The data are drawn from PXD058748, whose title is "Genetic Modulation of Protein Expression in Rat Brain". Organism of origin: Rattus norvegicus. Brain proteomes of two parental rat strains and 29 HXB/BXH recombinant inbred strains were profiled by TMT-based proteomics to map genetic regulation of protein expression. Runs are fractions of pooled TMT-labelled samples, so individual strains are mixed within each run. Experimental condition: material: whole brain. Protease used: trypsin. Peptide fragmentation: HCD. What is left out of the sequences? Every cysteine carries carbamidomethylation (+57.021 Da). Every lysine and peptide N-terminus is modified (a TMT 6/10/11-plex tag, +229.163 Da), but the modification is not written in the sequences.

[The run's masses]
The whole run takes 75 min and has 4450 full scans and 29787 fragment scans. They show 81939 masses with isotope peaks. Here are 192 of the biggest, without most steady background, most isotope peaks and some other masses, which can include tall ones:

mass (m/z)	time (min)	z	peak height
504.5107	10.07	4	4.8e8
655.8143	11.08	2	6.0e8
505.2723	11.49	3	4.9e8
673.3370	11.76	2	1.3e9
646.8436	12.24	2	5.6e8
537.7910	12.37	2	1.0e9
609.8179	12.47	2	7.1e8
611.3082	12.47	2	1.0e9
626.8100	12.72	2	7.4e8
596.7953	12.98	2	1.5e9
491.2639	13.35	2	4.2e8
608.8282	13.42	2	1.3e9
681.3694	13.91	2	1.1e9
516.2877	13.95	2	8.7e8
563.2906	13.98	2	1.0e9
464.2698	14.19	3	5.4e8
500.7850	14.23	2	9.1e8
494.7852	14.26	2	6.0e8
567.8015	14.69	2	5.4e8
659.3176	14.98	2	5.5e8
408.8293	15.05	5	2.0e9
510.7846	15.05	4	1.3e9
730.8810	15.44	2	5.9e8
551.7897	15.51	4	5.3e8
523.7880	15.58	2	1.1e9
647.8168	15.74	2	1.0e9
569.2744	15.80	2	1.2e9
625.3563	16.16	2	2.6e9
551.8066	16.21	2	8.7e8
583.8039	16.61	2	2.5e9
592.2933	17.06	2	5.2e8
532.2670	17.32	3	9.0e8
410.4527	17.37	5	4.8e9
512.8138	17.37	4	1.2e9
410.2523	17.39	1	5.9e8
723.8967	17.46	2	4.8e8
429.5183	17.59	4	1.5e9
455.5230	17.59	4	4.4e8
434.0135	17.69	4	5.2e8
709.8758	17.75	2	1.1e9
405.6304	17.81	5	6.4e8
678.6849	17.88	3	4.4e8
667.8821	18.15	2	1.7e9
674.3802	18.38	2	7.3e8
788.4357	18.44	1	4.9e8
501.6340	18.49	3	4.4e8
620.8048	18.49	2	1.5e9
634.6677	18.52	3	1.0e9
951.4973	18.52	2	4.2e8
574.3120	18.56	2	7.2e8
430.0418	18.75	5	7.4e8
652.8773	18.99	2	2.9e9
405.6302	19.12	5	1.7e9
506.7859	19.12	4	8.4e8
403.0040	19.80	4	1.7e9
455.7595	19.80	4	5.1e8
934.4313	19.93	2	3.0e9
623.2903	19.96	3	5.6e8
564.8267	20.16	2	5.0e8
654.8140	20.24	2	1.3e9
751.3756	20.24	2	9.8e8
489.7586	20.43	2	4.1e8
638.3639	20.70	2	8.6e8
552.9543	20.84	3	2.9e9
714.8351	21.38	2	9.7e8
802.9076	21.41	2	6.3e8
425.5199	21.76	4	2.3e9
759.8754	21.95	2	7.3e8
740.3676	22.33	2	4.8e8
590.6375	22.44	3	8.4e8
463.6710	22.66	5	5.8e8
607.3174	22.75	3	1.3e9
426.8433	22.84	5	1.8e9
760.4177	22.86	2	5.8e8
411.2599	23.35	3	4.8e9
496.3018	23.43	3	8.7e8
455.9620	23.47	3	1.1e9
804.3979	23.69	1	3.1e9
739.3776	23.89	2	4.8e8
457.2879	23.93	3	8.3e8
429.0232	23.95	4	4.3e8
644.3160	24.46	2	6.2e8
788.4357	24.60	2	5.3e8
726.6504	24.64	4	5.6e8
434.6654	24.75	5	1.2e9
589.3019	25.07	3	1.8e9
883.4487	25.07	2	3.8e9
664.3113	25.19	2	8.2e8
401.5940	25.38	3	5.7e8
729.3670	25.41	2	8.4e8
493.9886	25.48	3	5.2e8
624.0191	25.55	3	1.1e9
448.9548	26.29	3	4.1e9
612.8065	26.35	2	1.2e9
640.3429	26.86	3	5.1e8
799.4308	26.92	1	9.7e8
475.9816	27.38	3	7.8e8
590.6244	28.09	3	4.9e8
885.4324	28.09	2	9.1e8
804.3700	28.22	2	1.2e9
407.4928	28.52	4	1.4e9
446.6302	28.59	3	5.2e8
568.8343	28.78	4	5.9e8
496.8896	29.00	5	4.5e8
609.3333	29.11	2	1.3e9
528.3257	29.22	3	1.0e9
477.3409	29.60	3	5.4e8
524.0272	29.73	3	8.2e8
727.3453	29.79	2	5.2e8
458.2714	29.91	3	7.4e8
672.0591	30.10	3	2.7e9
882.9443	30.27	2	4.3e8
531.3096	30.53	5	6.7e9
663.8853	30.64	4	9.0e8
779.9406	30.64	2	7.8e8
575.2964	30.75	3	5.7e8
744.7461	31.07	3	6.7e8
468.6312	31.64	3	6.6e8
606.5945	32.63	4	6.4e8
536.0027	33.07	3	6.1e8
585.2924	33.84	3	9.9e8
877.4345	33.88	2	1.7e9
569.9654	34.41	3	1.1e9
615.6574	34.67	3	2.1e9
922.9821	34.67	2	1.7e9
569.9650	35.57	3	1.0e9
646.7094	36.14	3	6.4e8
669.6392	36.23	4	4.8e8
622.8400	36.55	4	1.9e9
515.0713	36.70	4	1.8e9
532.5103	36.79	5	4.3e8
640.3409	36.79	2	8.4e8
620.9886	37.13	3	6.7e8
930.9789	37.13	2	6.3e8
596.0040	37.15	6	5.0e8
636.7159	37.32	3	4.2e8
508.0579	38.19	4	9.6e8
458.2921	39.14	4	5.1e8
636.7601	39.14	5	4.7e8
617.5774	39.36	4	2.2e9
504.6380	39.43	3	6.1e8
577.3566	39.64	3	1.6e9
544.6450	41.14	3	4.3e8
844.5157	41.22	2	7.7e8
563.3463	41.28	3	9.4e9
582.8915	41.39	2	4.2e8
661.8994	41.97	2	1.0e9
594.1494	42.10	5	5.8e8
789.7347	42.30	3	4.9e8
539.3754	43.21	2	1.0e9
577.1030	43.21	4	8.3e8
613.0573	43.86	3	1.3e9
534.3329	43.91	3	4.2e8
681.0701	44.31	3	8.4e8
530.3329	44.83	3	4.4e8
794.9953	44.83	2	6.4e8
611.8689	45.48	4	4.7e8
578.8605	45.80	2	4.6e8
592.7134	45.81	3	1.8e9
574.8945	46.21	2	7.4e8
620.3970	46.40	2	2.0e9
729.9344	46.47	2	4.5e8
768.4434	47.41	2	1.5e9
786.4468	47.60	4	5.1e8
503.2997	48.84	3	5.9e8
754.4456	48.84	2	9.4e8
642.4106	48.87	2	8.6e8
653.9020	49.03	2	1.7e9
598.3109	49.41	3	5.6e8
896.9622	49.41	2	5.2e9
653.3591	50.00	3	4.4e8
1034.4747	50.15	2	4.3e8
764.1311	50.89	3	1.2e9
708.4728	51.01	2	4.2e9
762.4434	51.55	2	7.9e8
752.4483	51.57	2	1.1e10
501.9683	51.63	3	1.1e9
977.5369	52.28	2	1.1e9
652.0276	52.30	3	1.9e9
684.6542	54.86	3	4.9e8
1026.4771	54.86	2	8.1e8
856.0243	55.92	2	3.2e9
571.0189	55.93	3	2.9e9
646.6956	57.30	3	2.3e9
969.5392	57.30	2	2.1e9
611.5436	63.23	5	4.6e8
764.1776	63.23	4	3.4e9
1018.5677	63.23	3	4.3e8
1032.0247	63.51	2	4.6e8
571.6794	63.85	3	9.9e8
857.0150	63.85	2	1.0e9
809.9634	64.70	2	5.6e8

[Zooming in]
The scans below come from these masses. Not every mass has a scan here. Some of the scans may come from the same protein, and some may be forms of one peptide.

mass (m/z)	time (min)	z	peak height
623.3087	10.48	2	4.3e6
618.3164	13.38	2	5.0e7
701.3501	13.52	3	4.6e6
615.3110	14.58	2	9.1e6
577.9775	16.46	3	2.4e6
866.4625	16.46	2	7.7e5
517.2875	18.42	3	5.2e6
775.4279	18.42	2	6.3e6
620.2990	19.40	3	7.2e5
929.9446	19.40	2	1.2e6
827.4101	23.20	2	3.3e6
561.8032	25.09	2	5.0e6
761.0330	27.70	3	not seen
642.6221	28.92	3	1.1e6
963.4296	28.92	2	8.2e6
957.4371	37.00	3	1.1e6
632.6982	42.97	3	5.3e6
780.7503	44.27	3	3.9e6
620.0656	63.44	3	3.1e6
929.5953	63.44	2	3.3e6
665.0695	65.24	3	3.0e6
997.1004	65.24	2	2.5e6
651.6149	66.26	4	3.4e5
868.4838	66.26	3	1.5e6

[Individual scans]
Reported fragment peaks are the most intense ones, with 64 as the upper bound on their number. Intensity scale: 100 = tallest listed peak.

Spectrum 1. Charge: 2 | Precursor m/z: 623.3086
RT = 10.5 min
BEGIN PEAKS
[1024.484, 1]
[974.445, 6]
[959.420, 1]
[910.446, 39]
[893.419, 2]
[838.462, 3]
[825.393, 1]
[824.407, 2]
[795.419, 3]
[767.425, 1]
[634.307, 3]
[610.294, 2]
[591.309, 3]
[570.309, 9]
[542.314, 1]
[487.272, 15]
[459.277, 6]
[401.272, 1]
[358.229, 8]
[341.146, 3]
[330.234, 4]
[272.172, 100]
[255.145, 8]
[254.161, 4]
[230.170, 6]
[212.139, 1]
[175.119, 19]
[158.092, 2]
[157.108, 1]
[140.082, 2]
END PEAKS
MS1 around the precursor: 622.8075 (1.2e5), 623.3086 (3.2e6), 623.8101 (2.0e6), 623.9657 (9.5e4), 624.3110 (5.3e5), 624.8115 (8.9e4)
Leading candidate: QEM[Oxidation]PQDPR
Probability correct: 99%
Next best: none in contention
Peak identities: 272.172 [y2] | 910.446 [b6-CH4SO] | 175.119 [y1] | 487.272 [b2] | 570.309 [b3-CH4SO] | 358.229 [b1] | 255.145 [y2-NH3] | 459.277 [a2] | 230.170 [cleaved tag] | 974.445 [b6] | 330.234 [a1] | 254.161 [y2-H2O] | 341.146 [int PQD] | 591.309 [p-CH4SO++] | 795.419 [b5-CH4SO] | 634.307 [b3] | 158.092 [y1-NH3] | 157.108 [y1-H2O]

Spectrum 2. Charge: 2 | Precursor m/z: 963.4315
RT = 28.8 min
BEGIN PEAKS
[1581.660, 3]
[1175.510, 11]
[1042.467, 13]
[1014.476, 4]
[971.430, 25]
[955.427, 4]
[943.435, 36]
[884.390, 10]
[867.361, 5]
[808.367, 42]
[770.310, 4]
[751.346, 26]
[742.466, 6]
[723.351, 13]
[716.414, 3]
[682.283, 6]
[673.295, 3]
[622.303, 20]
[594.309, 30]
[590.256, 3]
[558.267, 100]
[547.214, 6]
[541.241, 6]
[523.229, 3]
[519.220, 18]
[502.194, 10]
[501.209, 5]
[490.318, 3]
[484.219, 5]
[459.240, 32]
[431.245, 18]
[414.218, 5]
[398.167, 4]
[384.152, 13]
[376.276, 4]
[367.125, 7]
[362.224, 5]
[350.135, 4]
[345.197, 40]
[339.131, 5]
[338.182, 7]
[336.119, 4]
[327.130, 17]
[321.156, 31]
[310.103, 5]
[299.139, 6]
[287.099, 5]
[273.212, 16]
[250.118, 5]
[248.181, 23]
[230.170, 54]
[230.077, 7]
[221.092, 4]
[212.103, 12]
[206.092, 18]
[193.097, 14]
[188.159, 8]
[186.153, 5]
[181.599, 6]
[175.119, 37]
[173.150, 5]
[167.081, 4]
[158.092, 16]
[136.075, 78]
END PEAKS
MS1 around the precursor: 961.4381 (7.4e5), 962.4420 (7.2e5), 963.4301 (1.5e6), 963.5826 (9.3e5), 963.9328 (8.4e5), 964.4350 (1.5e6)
Leading candidate: DNYEGYAPNDGYYR
Probability correct: 99%
Next best: none in contention
Peak identities: 558.267 [y4] | 136.075 [imm(Y)] | 230.170 [cleaved tag] | 808.367 [b5] | 345.197 [b1] | 175.119 [y1] | 943.435 [a6] | 459.240 [b2] | 321.156 [y2-NH3] | 594.309 [a3] | 751.346 [b4] | 971.430 [b6] | 622.303 [b3] | 431.245 [a2] | 327.130 [int PND] | 158.092 [y1-NH3] | 193.097 [int GY-CO] | 384.152 [int GYY] | 1042.467 [b7] | 723.351 [a4] | 212.103 [int PN] | 1175.510 [y10] | 884.390 [y7] | 230.077 [int ND] | 338.182 [y2] | 547.214 [int PNDGY] | 541.241 [y4-NH3] | 484.219 [y3-NH3] | 287.099 [int NDG] | 867.361 [y7-NH3] | 770.310 [y6-NH3] | 221.092 [int GY] | 398.167 [int APND] | 1014.476 [a7] | 955.427 [y8] | 350.135 [int YEG] | 336.119 [int DGY] | 673.295 [y5] | 1581.660 [y13]

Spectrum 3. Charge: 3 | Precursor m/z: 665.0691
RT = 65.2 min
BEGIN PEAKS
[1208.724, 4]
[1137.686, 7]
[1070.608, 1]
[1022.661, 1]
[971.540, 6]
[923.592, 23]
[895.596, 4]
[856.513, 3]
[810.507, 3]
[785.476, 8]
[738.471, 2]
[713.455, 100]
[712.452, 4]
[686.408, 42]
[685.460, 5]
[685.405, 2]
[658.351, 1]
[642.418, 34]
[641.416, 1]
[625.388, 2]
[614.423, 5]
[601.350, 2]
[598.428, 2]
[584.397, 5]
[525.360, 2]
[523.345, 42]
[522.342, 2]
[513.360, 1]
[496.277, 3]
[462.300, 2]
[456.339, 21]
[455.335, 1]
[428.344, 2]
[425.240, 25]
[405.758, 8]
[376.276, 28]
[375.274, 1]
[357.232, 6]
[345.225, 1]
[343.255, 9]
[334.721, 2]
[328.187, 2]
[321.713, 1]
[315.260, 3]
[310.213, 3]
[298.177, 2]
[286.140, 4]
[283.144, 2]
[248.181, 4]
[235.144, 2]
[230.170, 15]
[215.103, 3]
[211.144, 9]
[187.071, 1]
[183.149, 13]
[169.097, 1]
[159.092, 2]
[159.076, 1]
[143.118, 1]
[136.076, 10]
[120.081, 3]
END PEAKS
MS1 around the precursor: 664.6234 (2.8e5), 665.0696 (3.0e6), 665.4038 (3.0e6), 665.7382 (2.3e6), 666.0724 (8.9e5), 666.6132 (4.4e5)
Leading candidate: LLWAPLVDAVYFK
Probability correct: 99%
Next best: none in contention
Peak identities: 713.455 [b4] | 686.408 [y3] | 523.345 [y2] | 642.418 [b3] | 376.276 [y1] | 425.240 [int PLVD] | 923.592 [b6] | 456.339 [b2] | 230.170 [cleaved tag] | 183.149 [int PL-CO] | 136.076 [imm(Y)] | 343.255 [b1] | 211.144 [int PL] | 785.476 [y4] | 1137.686 [b8] | 971.540 [y6] | 614.423 [a3] | 685.460 [a4] | 895.596 [a6] | 1208.724 [b9] | 286.140 [int VDA] | 856.513 [y5] | 120.081 [imm(F)] | 310.213 [int PLV] | 215.103 [int VD] | 315.260 [a1] | 496.277 [int PLVDA] | 810.507 [b5] | 428.344 [a2] | 159.092 [imm(W)] | 328.187 [int LVD] | 159.076 [int DA-CO] | 1070.608 [y7] | 1022.661 [b7] | 187.071 [int DA] | 169.097 [int AP]

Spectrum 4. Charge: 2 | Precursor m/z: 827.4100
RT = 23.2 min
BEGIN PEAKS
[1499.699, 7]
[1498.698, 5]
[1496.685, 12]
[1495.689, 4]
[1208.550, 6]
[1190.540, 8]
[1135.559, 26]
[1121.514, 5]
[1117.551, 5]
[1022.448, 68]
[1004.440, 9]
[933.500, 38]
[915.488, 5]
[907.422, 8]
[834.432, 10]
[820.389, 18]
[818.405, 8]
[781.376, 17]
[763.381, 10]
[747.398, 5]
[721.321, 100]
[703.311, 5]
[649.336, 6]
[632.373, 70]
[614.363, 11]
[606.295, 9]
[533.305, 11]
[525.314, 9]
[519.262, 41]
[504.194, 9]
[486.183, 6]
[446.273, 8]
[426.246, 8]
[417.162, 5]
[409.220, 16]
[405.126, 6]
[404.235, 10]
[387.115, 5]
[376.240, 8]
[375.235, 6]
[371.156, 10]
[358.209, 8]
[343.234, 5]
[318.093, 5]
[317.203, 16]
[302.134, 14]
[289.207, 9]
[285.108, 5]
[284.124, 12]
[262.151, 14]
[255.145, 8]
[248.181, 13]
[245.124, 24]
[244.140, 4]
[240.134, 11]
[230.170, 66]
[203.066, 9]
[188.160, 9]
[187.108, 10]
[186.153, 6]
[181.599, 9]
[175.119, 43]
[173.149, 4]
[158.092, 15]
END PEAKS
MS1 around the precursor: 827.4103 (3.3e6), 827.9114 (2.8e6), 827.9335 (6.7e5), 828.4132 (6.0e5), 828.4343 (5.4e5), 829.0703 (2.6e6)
Leading candidate: SSDSDVSDVSAISR
Probability correct: 99%
Next best: none in contention
Peak identities: 721.321 [b5] | 632.373 [y6] | 1022.448 [b8] | 230.170 [cleaved tag] | 175.119 [y1] | 519.262 [b3] | 933.500 [y9] | 1135.559 [y11] | 245.124 [y2-NH3] | 820.389 [b6] | 317.203 [b1] | 158.092 [y1-NH3] | 262.151 [y2] | 302.134 [int SDV] | 284.124 [int SDV-H2O] | 614.363 [y6-H2O] | 533.305 [y5] | 187.108 [int VS] | 834.432 [y8] | 404.235 [b2] | 289.207 [a1] | 1004.440 [b8-H2O] | 203.066 [int SD] | 606.295 [b4] | 907.422 [b7] | 358.209 [y3-NH3] | 376.240 [a2] | 446.273 [y4] | 818.405 [p-H2O++] | 1190.540 [b10-H2O] | 375.235 [y3] | 1208.550 [b10] | 405.126 [int SDSD] | 1121.514 [b9] | 1117.551 [y11-H2O] | 703.311 [b5-H2O] | 417.162 [int DSDV] | 747.398 [y7] | 318.093 [int DSD] | 915.488 [y9-H2O] | 244.140 [y2-H2O]

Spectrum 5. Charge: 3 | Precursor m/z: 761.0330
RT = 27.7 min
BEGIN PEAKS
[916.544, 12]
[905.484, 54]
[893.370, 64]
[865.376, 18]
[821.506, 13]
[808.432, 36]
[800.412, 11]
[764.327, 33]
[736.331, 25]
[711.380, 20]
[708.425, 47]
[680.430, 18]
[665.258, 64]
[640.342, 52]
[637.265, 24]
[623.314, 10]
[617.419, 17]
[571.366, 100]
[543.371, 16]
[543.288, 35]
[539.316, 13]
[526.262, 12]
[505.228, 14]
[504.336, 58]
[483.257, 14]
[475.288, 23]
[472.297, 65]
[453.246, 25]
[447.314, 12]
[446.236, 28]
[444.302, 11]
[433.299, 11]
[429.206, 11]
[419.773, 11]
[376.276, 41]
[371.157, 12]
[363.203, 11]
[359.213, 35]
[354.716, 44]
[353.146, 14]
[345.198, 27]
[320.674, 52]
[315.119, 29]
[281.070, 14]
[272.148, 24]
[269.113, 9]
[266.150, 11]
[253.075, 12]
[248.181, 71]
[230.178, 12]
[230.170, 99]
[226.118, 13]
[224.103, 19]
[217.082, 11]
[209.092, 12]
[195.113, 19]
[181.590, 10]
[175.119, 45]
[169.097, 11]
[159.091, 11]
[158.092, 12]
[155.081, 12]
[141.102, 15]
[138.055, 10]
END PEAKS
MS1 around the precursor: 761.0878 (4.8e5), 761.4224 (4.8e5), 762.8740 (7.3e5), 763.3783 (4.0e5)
Leading candidate: DCCVEPGSELPPAPPPSSR
Probability correct: 99%
Next best: none in contention
Peak identities: 230.170 [cleaved tag] | 893.370 [b5] | 665.258 [b3] | 905.484 [y9] | 640.342 [y6] | 320.674 [y6++] | 175.119 [y1] | 808.432 [y8] | 543.288 [y5] | 764.327 [b4] | 446.236 [y4] | 345.198 [b1] | 736.331 [a4] | 453.246 [y9++] | 272.148 [y5++] | 637.265 [a3] | 711.380 [y7] | 865.376 [a5] | 505.228 [b2] | 526.262 [y5-NH3] | 371.157 [int EPGS] | 158.092 [y1-NH3] | 429.206 [y4-NH3] | 266.150 [int PPA] | 363.203 [int PPAP] | 800.412 [y16-NH3++] | 623.314 [y6-NH3]

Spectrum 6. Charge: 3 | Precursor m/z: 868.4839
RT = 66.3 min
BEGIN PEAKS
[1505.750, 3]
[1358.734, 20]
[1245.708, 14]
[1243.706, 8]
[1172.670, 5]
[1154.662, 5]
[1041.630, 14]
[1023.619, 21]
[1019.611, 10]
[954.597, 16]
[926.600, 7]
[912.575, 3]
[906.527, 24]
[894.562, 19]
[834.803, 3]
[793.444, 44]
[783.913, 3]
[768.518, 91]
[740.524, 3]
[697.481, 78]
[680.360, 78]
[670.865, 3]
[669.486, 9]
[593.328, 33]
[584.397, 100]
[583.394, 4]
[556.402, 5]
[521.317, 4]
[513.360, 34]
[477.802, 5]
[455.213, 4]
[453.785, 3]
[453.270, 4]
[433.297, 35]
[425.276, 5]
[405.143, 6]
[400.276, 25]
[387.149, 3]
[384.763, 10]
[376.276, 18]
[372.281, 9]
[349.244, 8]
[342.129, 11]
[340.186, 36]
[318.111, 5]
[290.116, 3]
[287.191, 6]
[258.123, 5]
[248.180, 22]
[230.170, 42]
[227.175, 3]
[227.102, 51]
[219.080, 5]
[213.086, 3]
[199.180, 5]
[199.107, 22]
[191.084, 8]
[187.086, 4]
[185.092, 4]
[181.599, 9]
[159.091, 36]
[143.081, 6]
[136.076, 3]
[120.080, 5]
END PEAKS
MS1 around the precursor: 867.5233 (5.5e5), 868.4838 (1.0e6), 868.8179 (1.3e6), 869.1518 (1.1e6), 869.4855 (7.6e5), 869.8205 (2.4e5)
Leading candidate: GILAIAWSMADPELLLSCGK
Probability correct: 99%
Next best: none in contention
Peak identities: 584.397 [b4] | 768.518 [b6] | 697.481 [b5] | 680.360 [y4] | 227.102 [int PE] | 793.444 [y5] | 230.170 [cleaved tag] | 340.186 [int PEL] | 159.091 [imm(W)] | 433.297 [y2] | 513.360 [b3] | 593.328 [y3] | 400.276 [b2] | 906.527 [y6] | 199.107 [int PE-CO] | 1023.619 [b8-H2O] | 1358.734 [b11] | 376.276 [y1] | 954.597 [b7] | 1245.708 [y9] | 1041.630 [b8] | 342.129 [int DPE] | 1019.611 [y7] | 372.281 [a2] | 669.486 [a5] | 1243.706 [b10] | 191.084 [int SM-CO] | 926.600 [a7] | 287.191 [b1] | 405.143 [int SMAD] | 258.123 [int AW] | 199.180 [int IL-CO] | 1172.670 [b9] | 556.402 [a4] | 318.111 [int MAD] | 1154.662 [b9-H2O] | 219.080 [int SM] | 453.270 [int PELL] | 455.213 [int DPEL] | 185.092 [int DP-CO] | 290.116 [int SMA] | 227.175 [int IL] | 740.524 [a6] | 213.086 [int DP]

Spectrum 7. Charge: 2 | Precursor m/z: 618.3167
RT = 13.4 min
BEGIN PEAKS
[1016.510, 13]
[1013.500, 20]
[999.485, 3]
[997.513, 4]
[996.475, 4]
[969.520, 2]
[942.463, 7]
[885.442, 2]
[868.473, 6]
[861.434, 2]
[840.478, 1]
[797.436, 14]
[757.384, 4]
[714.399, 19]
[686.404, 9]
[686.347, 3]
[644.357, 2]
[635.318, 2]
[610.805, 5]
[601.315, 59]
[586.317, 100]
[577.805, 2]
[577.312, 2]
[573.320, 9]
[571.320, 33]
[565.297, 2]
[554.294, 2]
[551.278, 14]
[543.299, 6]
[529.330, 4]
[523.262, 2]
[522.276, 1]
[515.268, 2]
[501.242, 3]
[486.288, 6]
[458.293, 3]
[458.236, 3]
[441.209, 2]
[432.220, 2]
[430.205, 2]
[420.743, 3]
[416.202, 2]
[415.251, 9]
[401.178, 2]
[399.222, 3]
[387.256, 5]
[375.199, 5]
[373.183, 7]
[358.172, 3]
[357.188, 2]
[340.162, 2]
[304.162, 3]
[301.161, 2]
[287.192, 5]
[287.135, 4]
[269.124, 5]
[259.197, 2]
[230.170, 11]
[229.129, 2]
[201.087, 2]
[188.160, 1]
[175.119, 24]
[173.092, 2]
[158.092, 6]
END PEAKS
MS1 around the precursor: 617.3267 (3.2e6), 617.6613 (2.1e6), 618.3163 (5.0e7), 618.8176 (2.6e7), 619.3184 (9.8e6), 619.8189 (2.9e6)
Leading candidate: GQADLM[Oxidation]AER
Probability correct: 99%
Next best: none in contention
Peak identities: 586.317 [p-CH4SO++] | 601.315 [b4] | 571.320 [y5-CH4SO] | 175.119 [y1] | 714.399 [b5] | 797.436 [b6-CH4SO] | 230.170 [cleaved tag] | 415.251 [b2] | 686.404 [a5] | 573.320 [a4] | 868.473 [b7-CH4SO] | 486.288 [b3] | 158.092 [y1-NH3] | 287.192 [b1] | 375.199 [y3] | 387.256 [a2] | 287.135 [y2-NH3] | 997.513 [b8-CH4SO] | 757.384 [y7-CH4SO] | 458.236 [y4-CH4SO] | 358.172 [y3-NH3] | 458.293 [a3] | 304.162 [y2] | 686.347 [y6-CH4SO] | 885.442 [y8-CH4SO] | 635.318 [y5] | 861.434 [b6] | 259.197 [a1] | 357.188 [y3-H2O]

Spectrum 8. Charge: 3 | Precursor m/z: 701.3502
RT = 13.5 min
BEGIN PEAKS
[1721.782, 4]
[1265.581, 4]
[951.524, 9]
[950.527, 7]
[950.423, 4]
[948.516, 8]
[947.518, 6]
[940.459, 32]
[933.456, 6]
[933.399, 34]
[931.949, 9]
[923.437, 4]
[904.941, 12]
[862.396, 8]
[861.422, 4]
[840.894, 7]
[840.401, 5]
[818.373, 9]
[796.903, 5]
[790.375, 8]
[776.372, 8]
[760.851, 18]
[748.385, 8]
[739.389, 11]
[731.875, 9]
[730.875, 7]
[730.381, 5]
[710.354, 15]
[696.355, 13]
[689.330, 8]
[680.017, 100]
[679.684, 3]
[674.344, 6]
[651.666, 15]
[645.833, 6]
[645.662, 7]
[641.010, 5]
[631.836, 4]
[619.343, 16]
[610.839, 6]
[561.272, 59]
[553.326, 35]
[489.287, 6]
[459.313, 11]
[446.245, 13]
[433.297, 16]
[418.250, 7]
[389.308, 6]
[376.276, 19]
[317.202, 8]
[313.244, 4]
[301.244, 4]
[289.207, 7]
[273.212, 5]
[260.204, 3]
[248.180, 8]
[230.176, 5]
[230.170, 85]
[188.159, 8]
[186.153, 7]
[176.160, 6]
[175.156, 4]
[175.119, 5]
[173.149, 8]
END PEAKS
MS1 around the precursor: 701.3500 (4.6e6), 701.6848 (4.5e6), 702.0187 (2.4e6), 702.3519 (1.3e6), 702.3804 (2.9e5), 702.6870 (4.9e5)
Leading candidate: SEDQEDKECM[Oxidation]K
Probability correct: 99%
Next best: none in contention
Peak identities: 680.017 [p-CH4SO+++] | 230.170 [cleaved tag] | 561.272 [b3] | 933.399 [b6] | 376.276 [y1] | 619.343 [y3-CH4SO] | 710.354 [b8++] | 446.245 [b2] | 459.313 [y2-CH4SO] | 818.373 [b5] | 317.202 [b1] | 790.375 [b9++] | 689.330 [b4] | 748.385 [y4-CH4SO] | 289.207 [a1] | 418.250 [a2] | 645.833 [b7++]

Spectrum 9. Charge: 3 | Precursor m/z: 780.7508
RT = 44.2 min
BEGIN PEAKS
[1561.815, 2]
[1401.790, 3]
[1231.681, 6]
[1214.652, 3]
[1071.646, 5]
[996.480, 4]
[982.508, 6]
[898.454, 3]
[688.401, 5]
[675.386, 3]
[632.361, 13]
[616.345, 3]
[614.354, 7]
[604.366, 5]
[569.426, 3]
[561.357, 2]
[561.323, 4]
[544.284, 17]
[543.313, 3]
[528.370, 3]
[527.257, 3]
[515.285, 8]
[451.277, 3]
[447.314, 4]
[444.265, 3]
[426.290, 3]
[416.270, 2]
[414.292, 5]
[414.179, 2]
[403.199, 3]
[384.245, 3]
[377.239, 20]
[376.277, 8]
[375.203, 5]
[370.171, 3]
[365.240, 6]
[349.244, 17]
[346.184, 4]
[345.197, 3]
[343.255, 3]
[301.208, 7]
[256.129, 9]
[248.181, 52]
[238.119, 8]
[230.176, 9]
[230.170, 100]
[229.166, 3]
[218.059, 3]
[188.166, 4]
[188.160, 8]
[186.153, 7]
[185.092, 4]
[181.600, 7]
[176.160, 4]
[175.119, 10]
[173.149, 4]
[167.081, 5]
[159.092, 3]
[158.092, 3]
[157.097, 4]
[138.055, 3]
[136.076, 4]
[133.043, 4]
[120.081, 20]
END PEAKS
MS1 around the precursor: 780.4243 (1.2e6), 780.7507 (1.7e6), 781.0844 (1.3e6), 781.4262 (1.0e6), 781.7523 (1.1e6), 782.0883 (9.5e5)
Leading candidate: FPSAFCGICGLKPTGNR
Probability correct: 99%
Next best: none in contention
Peak identities: 230.170 [cleaved tag] | 120.081 [imm(F)] | 377.239 [b1] | 349.244 [a1] | 544.284 [y5] | 632.361 [b4] | 175.119 [y1] | 256.129 [int PSA] | 238.119 [int PSA-H2O] | 614.354 [b4-H2O] | 982.508 [y16++] | 1231.681 [y9] | 604.366 [a4] | 688.401 [int CGLK] | 1071.646 [y8] | 996.480 [b7] | 561.323 [b3] | 133.043 [imm(C(cam))] | 346.184 [y3] | 1214.652 [y9-NH3] | 1401.790 [y11] | 528.370 [int GLK] | 527.257 [y5-NH3] | 370.171 [int PTGN] | 403.199 [int PSAF] | 616.345 [y9++] | 158.092 [y1-NH3] | 543.313 [b3-H2O] | 451.277 [y6++] | 1561.815 [y12]

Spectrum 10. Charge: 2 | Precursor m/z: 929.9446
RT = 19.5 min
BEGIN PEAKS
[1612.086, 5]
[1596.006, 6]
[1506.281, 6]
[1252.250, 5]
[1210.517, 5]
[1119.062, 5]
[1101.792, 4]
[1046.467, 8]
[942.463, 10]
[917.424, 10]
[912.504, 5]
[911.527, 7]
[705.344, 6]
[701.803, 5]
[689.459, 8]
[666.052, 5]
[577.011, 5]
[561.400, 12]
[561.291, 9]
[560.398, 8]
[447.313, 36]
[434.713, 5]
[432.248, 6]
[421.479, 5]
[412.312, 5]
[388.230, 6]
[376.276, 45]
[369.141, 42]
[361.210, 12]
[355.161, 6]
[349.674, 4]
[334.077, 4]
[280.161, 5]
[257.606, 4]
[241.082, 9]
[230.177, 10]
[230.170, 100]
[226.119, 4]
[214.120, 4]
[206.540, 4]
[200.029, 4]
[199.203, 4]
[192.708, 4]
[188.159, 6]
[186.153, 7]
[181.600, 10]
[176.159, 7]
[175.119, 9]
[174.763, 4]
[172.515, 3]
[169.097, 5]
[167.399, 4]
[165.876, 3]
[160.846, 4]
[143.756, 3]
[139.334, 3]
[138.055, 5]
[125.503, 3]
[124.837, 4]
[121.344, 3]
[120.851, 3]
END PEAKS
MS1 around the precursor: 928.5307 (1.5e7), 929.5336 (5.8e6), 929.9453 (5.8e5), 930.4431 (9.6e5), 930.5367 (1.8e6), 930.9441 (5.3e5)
Leading candidate: MAESGPDEAPAGEAAAR
Probability correct: 90%
Next best: none in contention
Peak identities: 230.170 [cleaved tag] | 361.210 [b1] | 942.463 [y10] | 917.424 [b7] | 175.119 [y1] | 561.291 [b3] | 1046.467 [b8] | 388.230 [y4] | 432.248 [b2] | 705.344 [b5]

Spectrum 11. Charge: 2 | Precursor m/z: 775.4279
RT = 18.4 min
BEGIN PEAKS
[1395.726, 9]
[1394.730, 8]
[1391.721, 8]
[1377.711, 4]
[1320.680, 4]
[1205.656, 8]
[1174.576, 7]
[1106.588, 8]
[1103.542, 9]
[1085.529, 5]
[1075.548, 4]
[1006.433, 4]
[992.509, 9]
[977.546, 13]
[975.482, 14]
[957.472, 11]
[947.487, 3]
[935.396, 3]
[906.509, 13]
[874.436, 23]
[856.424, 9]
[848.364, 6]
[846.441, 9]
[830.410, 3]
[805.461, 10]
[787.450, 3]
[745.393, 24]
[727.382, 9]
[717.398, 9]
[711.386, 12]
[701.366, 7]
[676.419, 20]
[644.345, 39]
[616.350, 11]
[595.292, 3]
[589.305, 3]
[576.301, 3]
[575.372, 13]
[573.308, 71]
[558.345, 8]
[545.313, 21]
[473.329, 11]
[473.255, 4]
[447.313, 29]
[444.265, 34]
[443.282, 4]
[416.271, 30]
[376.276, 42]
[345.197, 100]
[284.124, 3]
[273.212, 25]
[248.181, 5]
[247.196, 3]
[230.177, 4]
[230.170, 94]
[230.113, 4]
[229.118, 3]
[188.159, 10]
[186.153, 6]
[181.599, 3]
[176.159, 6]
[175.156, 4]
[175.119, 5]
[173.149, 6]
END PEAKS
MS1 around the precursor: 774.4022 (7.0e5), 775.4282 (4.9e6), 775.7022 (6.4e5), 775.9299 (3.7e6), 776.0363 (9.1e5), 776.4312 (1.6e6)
Leading candidate: DVEATETQAK
Probability correct: 99%
Next best: none in contention
Peak identities: 345.197 [b1] | 230.170 [cleaved tag] | 573.308 [b3] | 376.276 [y1] | 644.345 [b4] | 444.265 [b2] | 416.271 [a2] | 447.313 [y2] | 745.393 [b5] | 874.436 [b6] | 545.313 [a3] | 676.419 [y4] | 975.482 [b7] | 906.509 [y6] | 575.372 [y3] | 977.546 [y7] | 616.350 [a4] | 957.472 [b7-H2O] | 805.461 [y5] | 727.382 [b5-H2O] | 1103.542 [b8] | 846.441 [a6] | 717.398 [a5] | 856.424 [b6-H2O] | 1205.656 [y9] | 1106.588 [y8] | 558.345 [y3-NH3] | 1174.576 [b9] | 1085.529 [b8-H2O] | 1075.548 [a8] | 230.113 [int TQ] | 947.487 [a7] | 787.450 [y5-H2O] | 229.118 [int VE]

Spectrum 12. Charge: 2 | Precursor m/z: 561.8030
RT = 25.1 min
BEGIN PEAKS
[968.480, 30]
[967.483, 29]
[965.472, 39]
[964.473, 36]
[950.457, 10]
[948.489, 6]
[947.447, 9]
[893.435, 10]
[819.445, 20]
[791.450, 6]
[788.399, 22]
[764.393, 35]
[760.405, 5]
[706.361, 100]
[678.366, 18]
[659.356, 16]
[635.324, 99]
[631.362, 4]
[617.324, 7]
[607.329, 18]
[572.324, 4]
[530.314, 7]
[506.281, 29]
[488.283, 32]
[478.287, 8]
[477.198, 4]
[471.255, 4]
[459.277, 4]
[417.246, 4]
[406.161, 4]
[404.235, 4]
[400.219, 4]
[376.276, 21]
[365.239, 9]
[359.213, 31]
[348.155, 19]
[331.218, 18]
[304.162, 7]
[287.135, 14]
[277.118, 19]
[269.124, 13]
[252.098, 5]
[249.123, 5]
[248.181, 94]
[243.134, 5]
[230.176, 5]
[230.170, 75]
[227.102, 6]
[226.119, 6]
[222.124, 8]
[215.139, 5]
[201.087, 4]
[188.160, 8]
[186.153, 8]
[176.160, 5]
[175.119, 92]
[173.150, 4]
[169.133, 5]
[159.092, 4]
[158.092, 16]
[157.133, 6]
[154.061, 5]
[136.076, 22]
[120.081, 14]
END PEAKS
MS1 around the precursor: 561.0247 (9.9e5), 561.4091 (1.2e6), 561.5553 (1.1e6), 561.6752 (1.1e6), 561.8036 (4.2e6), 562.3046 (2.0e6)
Leading candidate: EFEAIER
Probability correct: 99%
Next best: none in contention
Peak identities: 706.361 [b4] | 635.324 [b3] | 175.119 [y1] | 230.170 [cleaved tag] | 764.393 [y6] | 488.283 [y4] | 359.213 [b1] | 506.281 [b2] | 819.445 [b5] | 277.118 [int FE] | 348.155 [int FEA] | 678.366 [a4] | 607.329 [a3] | 331.218 [a1] | 158.092 [y1-NH3] | 120.081 [imm(F)] | 287.135 [y2-NH3] | 478.287 [a2] | 304.162 [y2] | 617.324 [y5] | 791.450 [a5] | 948.489 [b6] | 249.123 [int FE-CO] | 215.139 [int IE-CO] | 243.134 [int IE] | 417.246 [y3] | 471.255 [y4-NH3] | 201.087 [int EA] | 400.219 [y3-NH3]

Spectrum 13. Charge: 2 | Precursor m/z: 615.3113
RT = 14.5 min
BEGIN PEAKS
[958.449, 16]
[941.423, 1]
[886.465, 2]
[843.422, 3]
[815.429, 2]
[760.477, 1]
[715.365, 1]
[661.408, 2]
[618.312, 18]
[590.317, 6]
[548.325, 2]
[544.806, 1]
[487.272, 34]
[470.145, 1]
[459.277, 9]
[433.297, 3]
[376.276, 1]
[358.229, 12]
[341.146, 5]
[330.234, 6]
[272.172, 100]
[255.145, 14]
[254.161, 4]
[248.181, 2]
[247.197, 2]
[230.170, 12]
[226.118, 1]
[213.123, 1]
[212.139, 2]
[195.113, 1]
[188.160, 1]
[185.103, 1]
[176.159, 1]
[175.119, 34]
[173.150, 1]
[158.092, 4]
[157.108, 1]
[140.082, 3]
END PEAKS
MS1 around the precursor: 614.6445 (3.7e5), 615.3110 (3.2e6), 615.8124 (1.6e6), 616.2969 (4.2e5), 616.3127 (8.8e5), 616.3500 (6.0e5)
Against scan 1, this peptide measures about 15.99 Da lighter. Recurring here: scan 1's b1, b2, y1 and y2. Shifted by that mass: that scan's b3 to 618.312, b6 to 958.449.
Leading candidate: QEMPQDPR
Probability correct: 99%
Next best: none in contention
Peak identities: 272.172 [y2] | 487.272 [b2] | 175.119 [y1] | 618.312 [b3] | 958.449 [b6] | 255.145 [y2-NH3] | 230.170 [cleaved tag] | 358.229 [b1] | 459.277 [a2] | 590.317 [a3] | 330.234 [a1] | 341.146 [int PQD] | 158.092 [y1-NH3] | 254.161 [y2-H2O] | 843.422 [b5] | 815.429 [a5] | 941.423 [b6-NH3] | 715.365 [b4] | 157.108 [y1-H2O] | 226.118 [int PQ]

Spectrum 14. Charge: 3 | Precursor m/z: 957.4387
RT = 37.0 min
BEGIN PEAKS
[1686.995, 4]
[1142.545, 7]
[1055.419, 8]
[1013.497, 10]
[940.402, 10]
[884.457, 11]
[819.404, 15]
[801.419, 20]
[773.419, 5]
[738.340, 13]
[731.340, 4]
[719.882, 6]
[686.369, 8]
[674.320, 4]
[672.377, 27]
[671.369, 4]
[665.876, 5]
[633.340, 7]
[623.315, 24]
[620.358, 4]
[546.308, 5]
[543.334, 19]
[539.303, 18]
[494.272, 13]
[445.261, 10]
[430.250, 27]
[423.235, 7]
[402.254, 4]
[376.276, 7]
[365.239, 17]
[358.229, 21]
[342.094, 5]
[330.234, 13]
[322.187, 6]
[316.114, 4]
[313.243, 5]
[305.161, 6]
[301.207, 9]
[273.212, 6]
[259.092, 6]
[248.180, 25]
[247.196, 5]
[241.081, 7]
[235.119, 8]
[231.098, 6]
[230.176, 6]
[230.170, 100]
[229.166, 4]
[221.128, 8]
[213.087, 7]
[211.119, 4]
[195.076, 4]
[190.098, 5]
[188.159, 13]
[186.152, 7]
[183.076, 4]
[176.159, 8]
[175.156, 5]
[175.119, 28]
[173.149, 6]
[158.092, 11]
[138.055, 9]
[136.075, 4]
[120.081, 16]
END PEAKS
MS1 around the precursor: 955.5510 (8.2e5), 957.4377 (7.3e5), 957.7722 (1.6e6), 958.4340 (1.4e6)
Leading candidate: QSTSADFKDFDDDSDDEATFR
Probability correct: 99%
Next best: none in contention
Peak identities: 230.170 [cleaved tag] | 175.119 [y1] | 623.315 [y5] | 358.229 [b1] | 120.081 [imm(F)] | 819.404 [b6] | 330.234 [a1] | 738.340 [y6] | 494.272 [y4] | 158.092 [y1-NH3] | 445.261 [b2] | 940.402 [y8] | 686.369 [b5-H2O] | 1055.419 [y9] | 633.340 [b4] | 423.235 [y3] | 305.161 [y2-NH3] | 322.187 [y2] | 719.882 [b9++] | 546.308 [b3] | 316.114 [int DEA] | 620.358 [int DFK]

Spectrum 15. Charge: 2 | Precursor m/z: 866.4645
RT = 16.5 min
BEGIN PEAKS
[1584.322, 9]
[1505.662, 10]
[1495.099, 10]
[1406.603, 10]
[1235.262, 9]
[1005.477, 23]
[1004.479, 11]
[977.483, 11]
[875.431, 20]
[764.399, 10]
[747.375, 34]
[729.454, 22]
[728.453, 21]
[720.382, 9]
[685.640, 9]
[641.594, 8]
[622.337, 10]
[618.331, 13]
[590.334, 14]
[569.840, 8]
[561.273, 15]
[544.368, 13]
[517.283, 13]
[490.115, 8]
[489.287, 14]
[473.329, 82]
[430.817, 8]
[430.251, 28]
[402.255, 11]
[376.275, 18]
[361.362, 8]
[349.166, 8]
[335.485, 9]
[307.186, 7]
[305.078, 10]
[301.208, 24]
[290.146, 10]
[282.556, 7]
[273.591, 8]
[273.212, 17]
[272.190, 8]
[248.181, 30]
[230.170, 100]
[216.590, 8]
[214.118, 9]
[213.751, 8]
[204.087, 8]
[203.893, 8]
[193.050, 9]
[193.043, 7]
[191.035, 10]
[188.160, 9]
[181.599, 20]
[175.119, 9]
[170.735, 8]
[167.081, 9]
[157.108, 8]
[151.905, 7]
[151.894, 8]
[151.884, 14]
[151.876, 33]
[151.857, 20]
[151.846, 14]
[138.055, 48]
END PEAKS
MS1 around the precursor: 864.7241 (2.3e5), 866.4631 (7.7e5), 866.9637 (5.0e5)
Leading candidate: AESTEQEPSAPK
Probability correct: 99%
Next best: none in contention
Peak identities: 230.170 [cleaved tag] | 473.329 [y2] | 747.375 [b5] | 430.251 [b2] | 301.208 [b1] | 728.453 [y5] | 875.431 [b6] | 376.275 [y1] | 273.212 [a1] | 590.334 [a4] | 489.287 [a3] | 618.331 [b4] | 544.368 [y3] | 517.283 [b3] | 1004.479 [b7] | 402.255 [a2]

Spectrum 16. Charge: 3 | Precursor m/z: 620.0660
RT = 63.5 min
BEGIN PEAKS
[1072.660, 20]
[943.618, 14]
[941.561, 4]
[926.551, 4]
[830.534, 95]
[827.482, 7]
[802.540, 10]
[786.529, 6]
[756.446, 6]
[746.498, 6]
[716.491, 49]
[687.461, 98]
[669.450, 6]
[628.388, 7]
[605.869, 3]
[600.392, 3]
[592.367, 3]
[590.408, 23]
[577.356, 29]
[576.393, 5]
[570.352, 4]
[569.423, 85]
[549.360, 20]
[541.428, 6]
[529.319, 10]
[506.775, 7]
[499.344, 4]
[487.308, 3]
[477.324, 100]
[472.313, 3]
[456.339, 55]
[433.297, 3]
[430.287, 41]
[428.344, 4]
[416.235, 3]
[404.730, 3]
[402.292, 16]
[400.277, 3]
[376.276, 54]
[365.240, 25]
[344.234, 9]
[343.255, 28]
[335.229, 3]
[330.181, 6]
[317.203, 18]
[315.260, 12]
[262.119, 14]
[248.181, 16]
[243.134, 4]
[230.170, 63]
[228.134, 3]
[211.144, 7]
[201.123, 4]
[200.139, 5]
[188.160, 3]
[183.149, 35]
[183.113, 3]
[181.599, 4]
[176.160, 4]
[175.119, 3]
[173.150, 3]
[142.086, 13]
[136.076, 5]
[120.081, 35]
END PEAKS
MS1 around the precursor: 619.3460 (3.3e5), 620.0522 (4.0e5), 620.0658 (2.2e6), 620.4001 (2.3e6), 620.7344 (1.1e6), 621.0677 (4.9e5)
Leading candidate: ILIFNIEVPITK
Probability correct: 99%
Next best: none in contention
Peak identities: 477.324 [y2] | 687.461 [y4] | 830.534 [b5] | 569.423 [b3] | 230.170 [cleaved tag] | 456.339 [b2] | 376.276 [y1] | 716.491 [b4] | 120.081 [imm(F)] | 183.149 [int PI-CO] | 343.255 [b1] | 590.408 [y3] | 1072.660 [b7] | 943.618 [b6] | 262.119 [int FN] | 315.260 [a1] | 802.540 [a5] | 344.234 [y4++] | 211.144 [int PI] | 541.428 [a3] | 669.450 [y4-H2O] | 786.529 [y5] | 200.139 [int NI-CO] | 428.344 [a2] | 243.134 [int IE] | 335.229 [y4-H2O++] | 228.134 [int NI]

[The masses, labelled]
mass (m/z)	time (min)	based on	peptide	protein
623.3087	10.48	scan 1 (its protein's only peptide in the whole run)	QEM[Oxidation]PQDPR	Sgta (rests on one peptide)
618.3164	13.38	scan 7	GQADLM[Oxidation]AER	Sv2b
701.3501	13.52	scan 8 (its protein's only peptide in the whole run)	SEDQEDKECM[Oxidation]K	Sos1 (rests on one peptide)
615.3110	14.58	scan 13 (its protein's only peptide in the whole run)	QEMPQDPR	Sgta (rests on one peptide)
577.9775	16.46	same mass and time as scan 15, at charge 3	AESTEQEPSAPK	Cpsf1
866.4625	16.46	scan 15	AESTEQEPSAPK	Cpsf1
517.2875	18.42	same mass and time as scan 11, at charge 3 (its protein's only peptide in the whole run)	DVEATETQAK	Tgfbrap1 (rests on one peptide)
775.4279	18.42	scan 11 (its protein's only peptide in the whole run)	DVEATETQAK	Tgfbrap1 (rests on one peptide)
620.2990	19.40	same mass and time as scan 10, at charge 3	MAESGPDEAPAGEAAAR	Oxr1
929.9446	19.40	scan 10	MAESGPDEAPAGEAAAR	Oxr1
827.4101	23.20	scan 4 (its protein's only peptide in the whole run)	SSDSDVSDVSAISR	Rims1 (rests on one peptide)
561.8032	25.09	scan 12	EFEAIER	Cpsf1
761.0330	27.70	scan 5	DCCVEPGSELPPAPPPSSR	Camk1
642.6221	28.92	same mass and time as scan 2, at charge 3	DNYEGYAPNDGYYR	Sv2b
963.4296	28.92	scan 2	DNYEGYAPNDGYYR	Sv2b
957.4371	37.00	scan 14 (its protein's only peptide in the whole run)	QSTSADFKDFDDDSDDEATFR	Pabpc1l2b (rests on one peptide)
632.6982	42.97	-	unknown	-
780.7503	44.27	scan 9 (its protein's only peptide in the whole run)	FPSAFCGICGLKPTGNR	Faah (rests on one peptide)
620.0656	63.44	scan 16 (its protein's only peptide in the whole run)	ILIFNIEVPITK	Hbs1l (rests on one peptide)
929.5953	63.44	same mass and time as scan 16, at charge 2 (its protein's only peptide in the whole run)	ILIFNIEVPITK	Hbs1l (rests on one peptide)
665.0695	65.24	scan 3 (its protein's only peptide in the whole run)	LLWAPLVDAVYFK	Slc33a1 (rests on one peptide)
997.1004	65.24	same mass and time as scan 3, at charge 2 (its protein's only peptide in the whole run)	LLWAPLVDAVYFK	Slc33a1 (rests on one peptide)
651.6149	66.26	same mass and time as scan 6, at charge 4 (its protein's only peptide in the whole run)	GILAIAWSMADPELLLSCGK	Sec31a (rests on one peptide)
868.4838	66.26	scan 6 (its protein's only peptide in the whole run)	GILAIAWSMADPELLLSCGK	Sec31a (rests on one peptide)

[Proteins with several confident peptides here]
- Scans 2 and 7: 2 peptides of Synaptic vesicle glycoprotein 2B (Sv2b, Q63564). These scans cover residues 8-21 and 76-84 of its 683 residues.
- Scans 12 and 15: 2 peptides of Cleavage and polyadenylation specific factor 1 (Cpsf1, A0A0G2JYV2). These scans cover residues 549-560 and 1052-1058 of its 1484 residues.